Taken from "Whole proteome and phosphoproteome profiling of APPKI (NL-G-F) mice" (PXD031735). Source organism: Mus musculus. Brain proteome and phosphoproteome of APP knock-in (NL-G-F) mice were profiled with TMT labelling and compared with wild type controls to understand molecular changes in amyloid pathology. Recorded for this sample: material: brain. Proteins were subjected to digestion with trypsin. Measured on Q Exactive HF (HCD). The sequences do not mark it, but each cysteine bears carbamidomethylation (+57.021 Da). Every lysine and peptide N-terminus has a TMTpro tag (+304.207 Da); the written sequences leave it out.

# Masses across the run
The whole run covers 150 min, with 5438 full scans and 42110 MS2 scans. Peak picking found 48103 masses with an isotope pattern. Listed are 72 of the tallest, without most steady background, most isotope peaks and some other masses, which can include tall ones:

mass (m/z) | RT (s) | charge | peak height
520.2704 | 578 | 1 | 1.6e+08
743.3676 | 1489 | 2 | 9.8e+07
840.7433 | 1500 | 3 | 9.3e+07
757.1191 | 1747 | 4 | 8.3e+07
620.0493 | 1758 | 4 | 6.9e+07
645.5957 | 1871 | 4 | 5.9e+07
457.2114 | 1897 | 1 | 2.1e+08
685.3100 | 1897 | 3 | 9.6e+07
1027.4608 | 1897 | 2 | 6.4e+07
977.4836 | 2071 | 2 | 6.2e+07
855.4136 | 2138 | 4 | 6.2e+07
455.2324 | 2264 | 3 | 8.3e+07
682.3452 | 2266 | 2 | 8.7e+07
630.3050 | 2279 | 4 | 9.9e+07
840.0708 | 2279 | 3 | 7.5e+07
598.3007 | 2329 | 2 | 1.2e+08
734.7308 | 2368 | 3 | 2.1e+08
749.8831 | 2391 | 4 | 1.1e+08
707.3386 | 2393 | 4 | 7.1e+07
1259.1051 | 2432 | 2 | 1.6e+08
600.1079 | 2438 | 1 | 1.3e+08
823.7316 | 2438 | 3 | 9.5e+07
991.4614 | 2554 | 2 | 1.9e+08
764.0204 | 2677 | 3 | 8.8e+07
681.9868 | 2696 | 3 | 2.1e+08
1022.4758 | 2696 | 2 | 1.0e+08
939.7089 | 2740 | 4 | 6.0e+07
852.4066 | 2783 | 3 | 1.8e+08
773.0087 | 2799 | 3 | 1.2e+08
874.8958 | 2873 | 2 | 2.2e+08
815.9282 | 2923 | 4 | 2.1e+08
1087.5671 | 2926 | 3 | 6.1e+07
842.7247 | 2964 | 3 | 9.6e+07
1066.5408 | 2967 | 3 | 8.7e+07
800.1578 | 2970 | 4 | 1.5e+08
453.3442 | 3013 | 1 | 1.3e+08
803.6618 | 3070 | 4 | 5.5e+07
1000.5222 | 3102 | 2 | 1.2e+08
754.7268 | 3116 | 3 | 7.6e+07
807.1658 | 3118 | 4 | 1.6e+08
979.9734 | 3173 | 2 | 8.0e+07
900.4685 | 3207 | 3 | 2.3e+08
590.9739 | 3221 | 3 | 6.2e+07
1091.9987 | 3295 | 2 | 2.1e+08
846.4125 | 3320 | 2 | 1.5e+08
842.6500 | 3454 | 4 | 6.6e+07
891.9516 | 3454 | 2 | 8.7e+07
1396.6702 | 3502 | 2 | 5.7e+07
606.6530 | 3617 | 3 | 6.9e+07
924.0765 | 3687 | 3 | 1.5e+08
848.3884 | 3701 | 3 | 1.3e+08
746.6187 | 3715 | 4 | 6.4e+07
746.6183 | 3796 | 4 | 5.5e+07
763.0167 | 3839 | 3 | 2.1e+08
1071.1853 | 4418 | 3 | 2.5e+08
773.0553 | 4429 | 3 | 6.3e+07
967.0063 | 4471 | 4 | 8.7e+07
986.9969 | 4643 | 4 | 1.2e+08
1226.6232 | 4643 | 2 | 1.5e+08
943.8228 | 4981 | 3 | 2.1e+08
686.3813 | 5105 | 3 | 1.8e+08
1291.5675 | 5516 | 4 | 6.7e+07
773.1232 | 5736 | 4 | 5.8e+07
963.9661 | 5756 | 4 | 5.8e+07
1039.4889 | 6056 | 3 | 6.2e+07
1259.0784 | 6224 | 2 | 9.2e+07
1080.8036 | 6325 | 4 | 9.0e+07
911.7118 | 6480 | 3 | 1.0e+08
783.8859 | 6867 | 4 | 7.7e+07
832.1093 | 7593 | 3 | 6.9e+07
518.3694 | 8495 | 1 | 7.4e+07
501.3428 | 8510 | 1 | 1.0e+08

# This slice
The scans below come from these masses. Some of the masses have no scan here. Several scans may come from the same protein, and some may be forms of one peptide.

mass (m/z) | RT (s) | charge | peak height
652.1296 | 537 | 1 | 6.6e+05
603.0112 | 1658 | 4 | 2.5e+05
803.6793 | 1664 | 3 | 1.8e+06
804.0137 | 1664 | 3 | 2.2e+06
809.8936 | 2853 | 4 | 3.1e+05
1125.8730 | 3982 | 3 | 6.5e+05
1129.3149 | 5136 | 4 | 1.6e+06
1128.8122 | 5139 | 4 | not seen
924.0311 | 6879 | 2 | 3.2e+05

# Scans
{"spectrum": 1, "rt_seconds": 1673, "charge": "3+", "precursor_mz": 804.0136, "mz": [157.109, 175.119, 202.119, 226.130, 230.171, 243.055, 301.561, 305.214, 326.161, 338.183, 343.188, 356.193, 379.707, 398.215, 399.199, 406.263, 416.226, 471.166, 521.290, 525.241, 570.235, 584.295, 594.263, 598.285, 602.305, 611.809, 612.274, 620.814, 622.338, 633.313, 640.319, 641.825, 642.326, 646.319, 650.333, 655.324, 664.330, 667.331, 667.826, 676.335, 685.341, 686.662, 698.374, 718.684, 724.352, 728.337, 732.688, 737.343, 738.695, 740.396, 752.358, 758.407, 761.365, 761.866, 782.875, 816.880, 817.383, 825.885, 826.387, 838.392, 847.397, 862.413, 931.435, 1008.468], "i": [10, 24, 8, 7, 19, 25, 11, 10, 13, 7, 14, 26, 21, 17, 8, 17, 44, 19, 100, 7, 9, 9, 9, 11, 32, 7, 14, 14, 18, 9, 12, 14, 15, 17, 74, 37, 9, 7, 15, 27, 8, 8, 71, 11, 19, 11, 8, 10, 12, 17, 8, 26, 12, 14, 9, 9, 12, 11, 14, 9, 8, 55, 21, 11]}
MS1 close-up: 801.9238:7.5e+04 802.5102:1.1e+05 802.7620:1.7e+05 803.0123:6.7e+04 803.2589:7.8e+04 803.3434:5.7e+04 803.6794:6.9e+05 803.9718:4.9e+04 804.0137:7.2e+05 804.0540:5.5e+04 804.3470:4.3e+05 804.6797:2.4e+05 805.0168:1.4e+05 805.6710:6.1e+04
Ion assignments:
  175.119 y1
  416.226 y4
  758.407 y6
  379.707 y6++
  406.263 b1
  521.290 b2
  650.333 b3
  862.413 b5
  157.109 y1-H2O
  398.215 y4-H2O
  399.199 y4-NH3
  740.396 y6-H2O
  641.825 y11-H3PO4++
  931.435 b6-H3PO4
  622.338 a3
  305.214 cleaved tag
  642.326 y11-H3PO4++ iso1
Sequence: TDEPDS[Phospho]PS[Phospho]SRDWRPGSR with an M+1 precursor
Match confidence: 0.45
Not ruled out: TDEPDS[Phospho]PSS[Phospho]RDWRPGSR with an M+1 precursor, 0.40
The doubt is over which residue is modified.
Protein: Dixin (Dixdc1, Q80Y83)

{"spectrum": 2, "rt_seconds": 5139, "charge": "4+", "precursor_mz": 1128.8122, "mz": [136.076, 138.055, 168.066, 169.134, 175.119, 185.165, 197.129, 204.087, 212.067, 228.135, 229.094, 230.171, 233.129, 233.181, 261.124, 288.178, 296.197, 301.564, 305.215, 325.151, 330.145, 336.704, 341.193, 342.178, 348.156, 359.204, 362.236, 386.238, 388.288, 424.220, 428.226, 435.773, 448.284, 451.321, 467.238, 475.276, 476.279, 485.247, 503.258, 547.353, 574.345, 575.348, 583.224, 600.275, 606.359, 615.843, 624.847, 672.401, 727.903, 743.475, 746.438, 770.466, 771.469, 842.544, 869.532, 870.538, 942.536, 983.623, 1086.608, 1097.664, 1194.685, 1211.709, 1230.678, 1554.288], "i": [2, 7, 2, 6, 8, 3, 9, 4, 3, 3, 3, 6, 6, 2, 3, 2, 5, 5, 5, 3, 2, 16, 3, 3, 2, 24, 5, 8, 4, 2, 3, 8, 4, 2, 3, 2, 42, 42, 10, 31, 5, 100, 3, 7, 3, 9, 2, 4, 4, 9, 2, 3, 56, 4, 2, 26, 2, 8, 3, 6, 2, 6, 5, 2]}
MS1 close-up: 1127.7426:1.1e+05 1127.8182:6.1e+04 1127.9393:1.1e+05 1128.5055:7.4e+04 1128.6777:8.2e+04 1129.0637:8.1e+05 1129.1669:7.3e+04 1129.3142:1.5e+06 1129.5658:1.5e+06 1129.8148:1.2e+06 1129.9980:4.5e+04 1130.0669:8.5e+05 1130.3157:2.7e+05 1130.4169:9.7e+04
Ion assignments:
  175.119 y1
  359.204 y3
  503.258 y5
  362.236 b1
  476.279 b2
  575.348 b3
  672.401 b4
  771.469 b5
  870.538 b6
  983.623 b7
  1097.664 b8
  1211.709 b9
  341.193 y3-H2O
  342.178 y3-NH3
  428.226 y4-H2O
  485.247 y5-H2O
  600.275 y6-NH3
  1230.678 y9-NH3
  615.843 y9-NH3++
  1194.685 b9-NH3
  448.284 a2
  547.353 a3
  743.475 a5
  842.544 a6
  169.134 int VP-CO
  197.129 int VP
  228.135 int LN
  229.094 int NN
  233.129 int PY-CO
  261.124 int PY
  296.197 int VPV
  330.145 int PYS-H2O
  348.156 int PYS
  136.076 imm(Y)
  305.215 cleaved tag
Sequence: GNVPVVLNNPYSENEQS[Phospho]PASGKQS[Phospho]PTKNGSPSR
Match confidence: 0.20
Not ruled out: GNVPVVLNNPYSENEQS[Phospho]PASGKQSPTKNGS[Phospho]PSR, 0.10; GNVPVVLNNPYSENEQSPASGKQS[Phospho]PTKNGS[Phospho]PSR, 0.10; GNVPVVLNNPYS[Phospho]ENEQSPASGKQS[Phospho]PTKNGSPSR, 0.05
The doubt is over which residue is modified.
Protein: Nitric oxide synthase 1 (Nos1, Q9Z0J4), if the peptide is right

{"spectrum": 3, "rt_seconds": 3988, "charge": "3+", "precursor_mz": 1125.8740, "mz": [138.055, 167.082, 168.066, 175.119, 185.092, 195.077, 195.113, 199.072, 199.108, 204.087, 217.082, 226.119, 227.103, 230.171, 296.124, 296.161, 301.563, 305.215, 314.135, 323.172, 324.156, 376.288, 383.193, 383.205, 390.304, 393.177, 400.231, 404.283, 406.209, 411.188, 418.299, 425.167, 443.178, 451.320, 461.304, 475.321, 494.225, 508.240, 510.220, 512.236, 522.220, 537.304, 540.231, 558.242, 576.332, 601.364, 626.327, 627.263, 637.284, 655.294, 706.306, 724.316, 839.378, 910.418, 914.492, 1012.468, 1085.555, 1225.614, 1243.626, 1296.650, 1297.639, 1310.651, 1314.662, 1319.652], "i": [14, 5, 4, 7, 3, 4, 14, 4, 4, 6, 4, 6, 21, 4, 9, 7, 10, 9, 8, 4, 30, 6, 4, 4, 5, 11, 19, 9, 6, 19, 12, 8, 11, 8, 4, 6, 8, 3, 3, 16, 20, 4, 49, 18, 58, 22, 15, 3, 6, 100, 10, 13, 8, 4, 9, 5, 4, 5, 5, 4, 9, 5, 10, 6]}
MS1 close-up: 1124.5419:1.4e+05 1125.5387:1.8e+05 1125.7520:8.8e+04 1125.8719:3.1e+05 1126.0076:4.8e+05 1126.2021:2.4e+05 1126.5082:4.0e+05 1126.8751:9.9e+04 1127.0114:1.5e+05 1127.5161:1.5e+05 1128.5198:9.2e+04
Ion assignments:
  175.119 y1
  400.231 y3
  626.327 y5
  404.283 b1
  461.304 b2
  576.332 b3
  383.205 y3-NH3
  376.288 a1
  305.215 cleaved tag
Sequence: VGDPPQTLPEEPM[Oxidation]EVQGAERTS[Phospho]PEPQR with an M+1 precursor
Match confidence: 0.40
Not ruled out: VGDPPQT[Phospho]LPEEPM[Oxidation]EVQGAERTSPEPQR with an M+1 precursor, 0.10; VGDPPQTLPEEPM[Oxidation]EVQGAERT[Phospho]SPEPQR with an M+1 precursor, 0.05
The doubt is over which residue is modified.
Protein: Large proline-rich protein BAG6 (Bag6, Q9Z1R2), if the peptide is right

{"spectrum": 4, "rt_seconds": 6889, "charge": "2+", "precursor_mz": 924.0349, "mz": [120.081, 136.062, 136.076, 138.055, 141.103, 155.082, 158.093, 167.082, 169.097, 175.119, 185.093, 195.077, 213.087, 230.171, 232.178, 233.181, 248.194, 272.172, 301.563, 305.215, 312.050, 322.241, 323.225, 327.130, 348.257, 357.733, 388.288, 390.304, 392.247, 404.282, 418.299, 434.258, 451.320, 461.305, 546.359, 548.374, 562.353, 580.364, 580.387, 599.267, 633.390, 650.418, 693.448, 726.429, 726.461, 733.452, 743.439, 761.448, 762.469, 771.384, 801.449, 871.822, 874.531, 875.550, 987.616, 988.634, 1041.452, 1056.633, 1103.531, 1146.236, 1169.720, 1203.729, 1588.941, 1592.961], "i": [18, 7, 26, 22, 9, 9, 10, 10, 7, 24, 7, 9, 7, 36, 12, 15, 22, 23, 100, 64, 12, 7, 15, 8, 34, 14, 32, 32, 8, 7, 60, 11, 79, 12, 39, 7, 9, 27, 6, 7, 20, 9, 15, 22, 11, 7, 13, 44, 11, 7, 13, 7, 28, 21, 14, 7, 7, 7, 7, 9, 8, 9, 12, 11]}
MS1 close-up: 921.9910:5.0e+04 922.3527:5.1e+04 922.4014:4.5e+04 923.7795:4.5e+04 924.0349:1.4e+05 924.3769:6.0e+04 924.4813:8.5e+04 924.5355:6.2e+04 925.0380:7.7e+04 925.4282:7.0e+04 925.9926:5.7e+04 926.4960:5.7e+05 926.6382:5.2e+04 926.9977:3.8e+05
Ion assignments:
  451.320 y1
  580.364 y2
  693.448 y3
  418.299 b1
  546.359 b2
  633.390 b3
  761.448 b4
  874.531 b5
  987.616 b6
  562.353 y2-H2O
  762.469 y4-H3PO4
  875.550 y5-H3PO4
  988.634 y6-H3PO4
  1203.729 y8-H3PO4
  743.439 b4-H2O
  1056.633 b7-H3PO4
  1169.720 b8-H3PO4
  390.304 a1
  733.452 a4
  305.215 cleaved tag
Sequence: LQSQLLS[Phospho]IEK
Match confidence: 0.90
Not ruled out: LQSQLLS[Phospho]LEK, 0.05
Leucine and isoleucine cannot be told apart here.
Protein: Dynamin-1 (Dnm1, P39053) (or a close relative)

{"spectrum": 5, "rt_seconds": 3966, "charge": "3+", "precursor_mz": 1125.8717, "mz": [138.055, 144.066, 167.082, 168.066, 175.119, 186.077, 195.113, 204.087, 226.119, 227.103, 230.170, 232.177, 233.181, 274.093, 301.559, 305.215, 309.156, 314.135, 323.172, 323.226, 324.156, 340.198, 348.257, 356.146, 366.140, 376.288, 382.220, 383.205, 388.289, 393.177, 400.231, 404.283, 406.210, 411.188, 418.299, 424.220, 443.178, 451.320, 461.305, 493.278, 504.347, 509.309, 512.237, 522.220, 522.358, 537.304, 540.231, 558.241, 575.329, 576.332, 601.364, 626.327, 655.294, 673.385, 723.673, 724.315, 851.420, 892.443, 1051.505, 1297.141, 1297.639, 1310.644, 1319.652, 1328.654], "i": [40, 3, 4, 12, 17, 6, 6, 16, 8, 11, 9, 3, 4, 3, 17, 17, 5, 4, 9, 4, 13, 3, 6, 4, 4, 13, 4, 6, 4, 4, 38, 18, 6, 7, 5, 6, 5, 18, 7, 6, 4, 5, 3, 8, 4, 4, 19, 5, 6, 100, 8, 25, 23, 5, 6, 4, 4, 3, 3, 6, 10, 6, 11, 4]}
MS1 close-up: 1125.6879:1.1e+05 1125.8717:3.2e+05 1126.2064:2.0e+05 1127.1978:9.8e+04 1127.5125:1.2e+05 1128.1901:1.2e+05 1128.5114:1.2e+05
Ion assignments:
  175.119 y1
  400.231 y3
  626.327 y5
  404.283 b1
  461.305 b2
  576.332 b3
  673.385 b4
  382.220 y3-H2O
  383.205 y3-NH3
  376.288 a1
  323.172 int PPQ
  324.156 int PEP
  356.146 int PEE
  424.220 int PPQT
  537.304 int PPQTL
  305.215 cleaved tag
Sequence: VGDPPQTLPEEPM[Oxidation]EVQGAERTS[Phospho]PEPQR with an M+1 precursor
Match confidence: 0.60
Not ruled out: VGDPPQT[Phospho]LPEEPM[Oxidation]EVQGAERTSPEPQR with an M+1 precursor, 0.20; VGDPPQTLPEEPM[Oxidation]EVQGAERT[Phospho]SPEPQR with an M+1 precursor, 0.10
The doubt is over which residue is modified.
Protein: Large proline-rich protein BAG6 (Bag6, Q9Z1R2)

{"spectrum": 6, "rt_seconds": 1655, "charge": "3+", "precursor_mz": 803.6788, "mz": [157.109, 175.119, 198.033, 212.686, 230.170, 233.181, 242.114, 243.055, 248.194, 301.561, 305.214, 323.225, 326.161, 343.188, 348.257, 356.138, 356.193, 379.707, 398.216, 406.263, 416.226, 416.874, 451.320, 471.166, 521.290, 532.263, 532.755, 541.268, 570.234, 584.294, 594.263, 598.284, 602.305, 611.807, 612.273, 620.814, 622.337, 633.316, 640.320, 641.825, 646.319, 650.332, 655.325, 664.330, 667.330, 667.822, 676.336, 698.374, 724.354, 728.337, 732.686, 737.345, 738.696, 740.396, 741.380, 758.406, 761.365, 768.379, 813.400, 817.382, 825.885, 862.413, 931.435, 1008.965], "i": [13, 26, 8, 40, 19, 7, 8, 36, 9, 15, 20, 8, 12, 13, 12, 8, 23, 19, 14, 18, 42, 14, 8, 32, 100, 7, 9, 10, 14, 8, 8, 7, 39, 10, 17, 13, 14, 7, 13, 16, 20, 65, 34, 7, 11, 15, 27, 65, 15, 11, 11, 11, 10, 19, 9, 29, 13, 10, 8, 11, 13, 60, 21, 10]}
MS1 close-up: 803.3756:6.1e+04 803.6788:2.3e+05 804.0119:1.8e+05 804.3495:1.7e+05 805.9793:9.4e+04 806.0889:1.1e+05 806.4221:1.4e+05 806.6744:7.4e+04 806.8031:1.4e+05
Ion assignments:
  175.119 y1
  416.226 y4
  758.406 y6
  379.707 y6++
  406.263 b1
  521.290 b2
  650.332 b3
  862.413 b5
  157.109 y1-H2O
  398.216 y4-H2O
  740.396 y6-H2O
  741.380 y6-NH3
  641.825 y11-H3PO4++
  931.435 b6-H3PO4
  622.337 a3
  242.114 int PGS
  305.214 cleaved tag
Sequence: TDEPDS[Phospho]PS[Phospho]SRDWRPGSR
Match confidence: 0.50
Not ruled out: TDEPDS[Phospho]PSS[Phospho]RDWRPGSR, 0.50
The doubt is over which residue is modified.
Protein: Dixin (Dixdc1, Q80Y83)

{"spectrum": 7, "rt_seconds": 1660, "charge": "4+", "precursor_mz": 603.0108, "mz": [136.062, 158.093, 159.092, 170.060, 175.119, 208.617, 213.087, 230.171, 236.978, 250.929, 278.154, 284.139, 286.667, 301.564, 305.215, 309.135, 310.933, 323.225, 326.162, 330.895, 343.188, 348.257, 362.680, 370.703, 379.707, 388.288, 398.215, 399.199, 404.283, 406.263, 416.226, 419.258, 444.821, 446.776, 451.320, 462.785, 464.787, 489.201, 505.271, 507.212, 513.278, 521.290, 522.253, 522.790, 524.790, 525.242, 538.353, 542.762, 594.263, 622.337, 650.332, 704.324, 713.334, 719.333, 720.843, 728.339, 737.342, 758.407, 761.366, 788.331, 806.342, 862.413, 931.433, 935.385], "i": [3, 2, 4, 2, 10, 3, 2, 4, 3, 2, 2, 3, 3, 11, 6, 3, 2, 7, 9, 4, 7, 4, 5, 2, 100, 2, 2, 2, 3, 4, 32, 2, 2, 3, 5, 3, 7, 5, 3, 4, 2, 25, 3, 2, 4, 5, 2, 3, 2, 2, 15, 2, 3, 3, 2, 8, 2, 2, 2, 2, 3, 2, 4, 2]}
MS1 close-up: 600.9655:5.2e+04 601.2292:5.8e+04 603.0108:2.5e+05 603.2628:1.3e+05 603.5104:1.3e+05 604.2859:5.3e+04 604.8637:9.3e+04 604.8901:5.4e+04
Ion assignments:
  175.119 y1
  416.226 y4
  208.617 y4++
  286.667 y5++
  758.407 y6
  379.707 y6++
  406.263 b1
  521.290 b2
  650.332 b3
  862.413 b5
  158.093 y1-NH3
  398.215 y4-H2O
  399.199 y4-NH3
  278.154 y5-NH3++
  370.703 y6-H2O++
  931.433 b6-H3PO4
  622.337 a3
  213.087 int PD
  343.188 int WR
  159.092 imm(W)
  305.215 cleaved tag
Sequence: TDEPDS[Phospho]PSS[Phospho]RDWRPGSR
Match confidence: 0.45
Not ruled out: TDEPDS[Phospho]PS[Phospho]SRDWRPGSR, 0.45; TDEPDSPS[Phospho]S[Phospho]RDWRPGSR, 0.05
The doubt is over which residue is modified.
Protein: Dixin (Dixdc1, Q80Y83)

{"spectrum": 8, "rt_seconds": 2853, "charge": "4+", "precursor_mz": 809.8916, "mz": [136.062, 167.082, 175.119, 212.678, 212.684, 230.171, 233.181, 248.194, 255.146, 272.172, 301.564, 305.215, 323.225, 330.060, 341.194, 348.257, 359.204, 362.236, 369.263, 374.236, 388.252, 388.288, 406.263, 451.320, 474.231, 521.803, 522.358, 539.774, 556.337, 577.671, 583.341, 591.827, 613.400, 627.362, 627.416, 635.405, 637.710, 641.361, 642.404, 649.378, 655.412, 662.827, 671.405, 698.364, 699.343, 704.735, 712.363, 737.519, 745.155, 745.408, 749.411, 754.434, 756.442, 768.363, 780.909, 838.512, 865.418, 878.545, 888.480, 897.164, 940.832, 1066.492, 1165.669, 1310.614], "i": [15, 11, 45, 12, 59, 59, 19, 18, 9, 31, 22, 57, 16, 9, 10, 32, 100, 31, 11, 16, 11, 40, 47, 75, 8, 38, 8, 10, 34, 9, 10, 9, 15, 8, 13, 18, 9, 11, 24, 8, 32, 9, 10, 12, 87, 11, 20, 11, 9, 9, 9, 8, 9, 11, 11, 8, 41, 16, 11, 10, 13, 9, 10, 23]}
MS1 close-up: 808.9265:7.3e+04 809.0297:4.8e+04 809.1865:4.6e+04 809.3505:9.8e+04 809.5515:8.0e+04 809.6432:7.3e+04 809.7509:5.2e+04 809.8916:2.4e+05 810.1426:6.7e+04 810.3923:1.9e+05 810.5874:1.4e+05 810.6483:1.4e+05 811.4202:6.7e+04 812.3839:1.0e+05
Ion assignments:
  175.119 y1
  272.172 y2
  359.204 y3
  474.231 y4
  699.343 y6
  737.519 b1
  369.263 b1++
  255.146 y2-NH3
  341.194 y3-H2O
  768.363 y7-H3PO4
  865.418 y8-H3PO4
  1066.492 y10-H3PO4
  1310.614 y12-H3PO4
  1165.669 b5-CH4SO
  305.215 cleaved tag
Sequence: KTEM[Oxidation]DKS[Phospho]PFNSPS[Phospho]PQDSPR
Match confidence: 0.80
Not ruled out: KT[Phospho]EM[Oxidation]DKSPFNSPS[Phospho]PQDSPR, 0.15
The doubt is over which residue is modified.
Protein: Nuclear factor 1 C-type (Nfic, P70255)

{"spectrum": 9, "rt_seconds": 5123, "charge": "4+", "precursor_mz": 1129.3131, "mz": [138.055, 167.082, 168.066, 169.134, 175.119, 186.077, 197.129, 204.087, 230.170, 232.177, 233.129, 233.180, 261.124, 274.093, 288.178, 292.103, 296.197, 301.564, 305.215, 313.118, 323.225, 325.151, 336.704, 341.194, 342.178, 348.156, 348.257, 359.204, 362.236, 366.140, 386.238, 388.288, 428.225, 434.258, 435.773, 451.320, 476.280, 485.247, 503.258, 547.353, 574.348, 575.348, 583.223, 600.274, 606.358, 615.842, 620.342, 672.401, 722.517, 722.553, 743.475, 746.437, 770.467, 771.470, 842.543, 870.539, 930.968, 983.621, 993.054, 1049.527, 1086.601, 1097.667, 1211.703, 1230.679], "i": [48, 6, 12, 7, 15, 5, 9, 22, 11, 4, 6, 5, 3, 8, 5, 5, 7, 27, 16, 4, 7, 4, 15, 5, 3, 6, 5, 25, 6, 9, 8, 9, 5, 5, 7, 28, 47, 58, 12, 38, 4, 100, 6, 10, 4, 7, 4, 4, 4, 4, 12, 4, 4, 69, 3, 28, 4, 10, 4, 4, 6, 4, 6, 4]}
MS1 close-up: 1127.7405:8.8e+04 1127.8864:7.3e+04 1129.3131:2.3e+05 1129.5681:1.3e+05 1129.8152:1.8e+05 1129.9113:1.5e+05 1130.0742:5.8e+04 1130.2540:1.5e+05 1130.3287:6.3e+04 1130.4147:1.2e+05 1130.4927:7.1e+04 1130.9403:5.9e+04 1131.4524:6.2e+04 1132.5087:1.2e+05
Ion assignments:
  175.119 y1
  359.204 y3
  503.258 y5
  362.236 b1
  476.280 b2
  575.348 b3
  672.401 b4
  771.470 b5
  870.539 b6
  983.621 b7
  1097.667 b8
  1211.703 b9
  341.194 y3-H2O
  342.178 y3-NH3
  428.225 y4-H2O
  485.247 y5-H2O
  600.274 y6-H2O
  1230.679 y9-H2O
  615.842 y9-H2O++
  547.353 a3
  743.475 a5
  842.543 a6
  169.134 int VP-CO
  197.129 int VP
  233.129 int PY-CO
  261.124 int PY
  296.197 int VPV
  348.156 int PYS
  746.437 int PTKN[Deamidated]
  305.215 cleaved tag
Sequence: GNVPVVLNNPYSENEQS[Phospho]PAS[Phospho]GKQSPTKN[Deamidated]GSPSR with an M+1 precursor
Match confidence: 0.25
Not ruled out: GNVPVVLNNPYSEN[Deamidated]EQS[Phospho]PAS[Phospho]GKQSPTKNGSPSR with an M+1 precursor, 0.10; GNVPVVLNNPYSENEQS[Phospho]PASGKQS[Phospho]PTKNGSPSR with an M+2 precursor, 0.10; GNVPVVLNNPYSENEQS[Phospho]PASGKQSPTKNGS[Phospho]PSR with an M+2 precursor, 0.10
Protein: Nitric oxide synthase 1 (Nos1, Q9Z0J4), if the peptide is right

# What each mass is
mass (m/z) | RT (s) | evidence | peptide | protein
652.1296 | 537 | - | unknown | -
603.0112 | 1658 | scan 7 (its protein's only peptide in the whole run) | TDEPDS[Phospho]PSS[Phospho]RDWRPGSR (site uncertain) | Dixdc1 (rests on one peptide)
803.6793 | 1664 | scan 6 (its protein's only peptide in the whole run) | TDEPDS[Phospho]PS[Phospho]SRDWRPGSR (site uncertain) | Dixdc1 (rests on one peptide)
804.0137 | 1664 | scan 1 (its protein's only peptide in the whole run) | TDEPDS[Phospho]PS[Phospho]SRDWRPGSR with an M+1 precursor (site uncertain) | Dixdc1 (rests on one peptide)
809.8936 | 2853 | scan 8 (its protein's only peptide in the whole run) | KTEM[Oxidation]DKS[Phospho]PFNSPS[Phospho]PQDSPR (site uncertain) | Nfic (rests on one peptide)
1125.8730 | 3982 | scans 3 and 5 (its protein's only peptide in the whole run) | VGDPPQTLPEEPM[Oxidation]EVQGAERTS[Phospho]PEPQR with an M+1 precursor (site uncertain) | Bag6 (rests on one peptide)
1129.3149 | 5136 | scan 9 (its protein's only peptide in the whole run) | GNVPVVLNNPYSENEQS[Phospho]PAS[Phospho]GKQSPTKN[Deamidated]GSPSR with an M+1 precursor (only a guess) | Nos1, if the peptide is right (rests on one peptide)
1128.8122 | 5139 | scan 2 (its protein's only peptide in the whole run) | GNVPVVLNNPYSENEQS[Phospho]PASGKQS[Phospho]PTKNGSPSR (only a guess) | Nos1, if the peptide is right (rests on one peptide)
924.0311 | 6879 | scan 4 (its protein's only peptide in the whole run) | LQSQLLS[Phospho]IEK | Dnm1 (or a close relative) (rests on one peptide)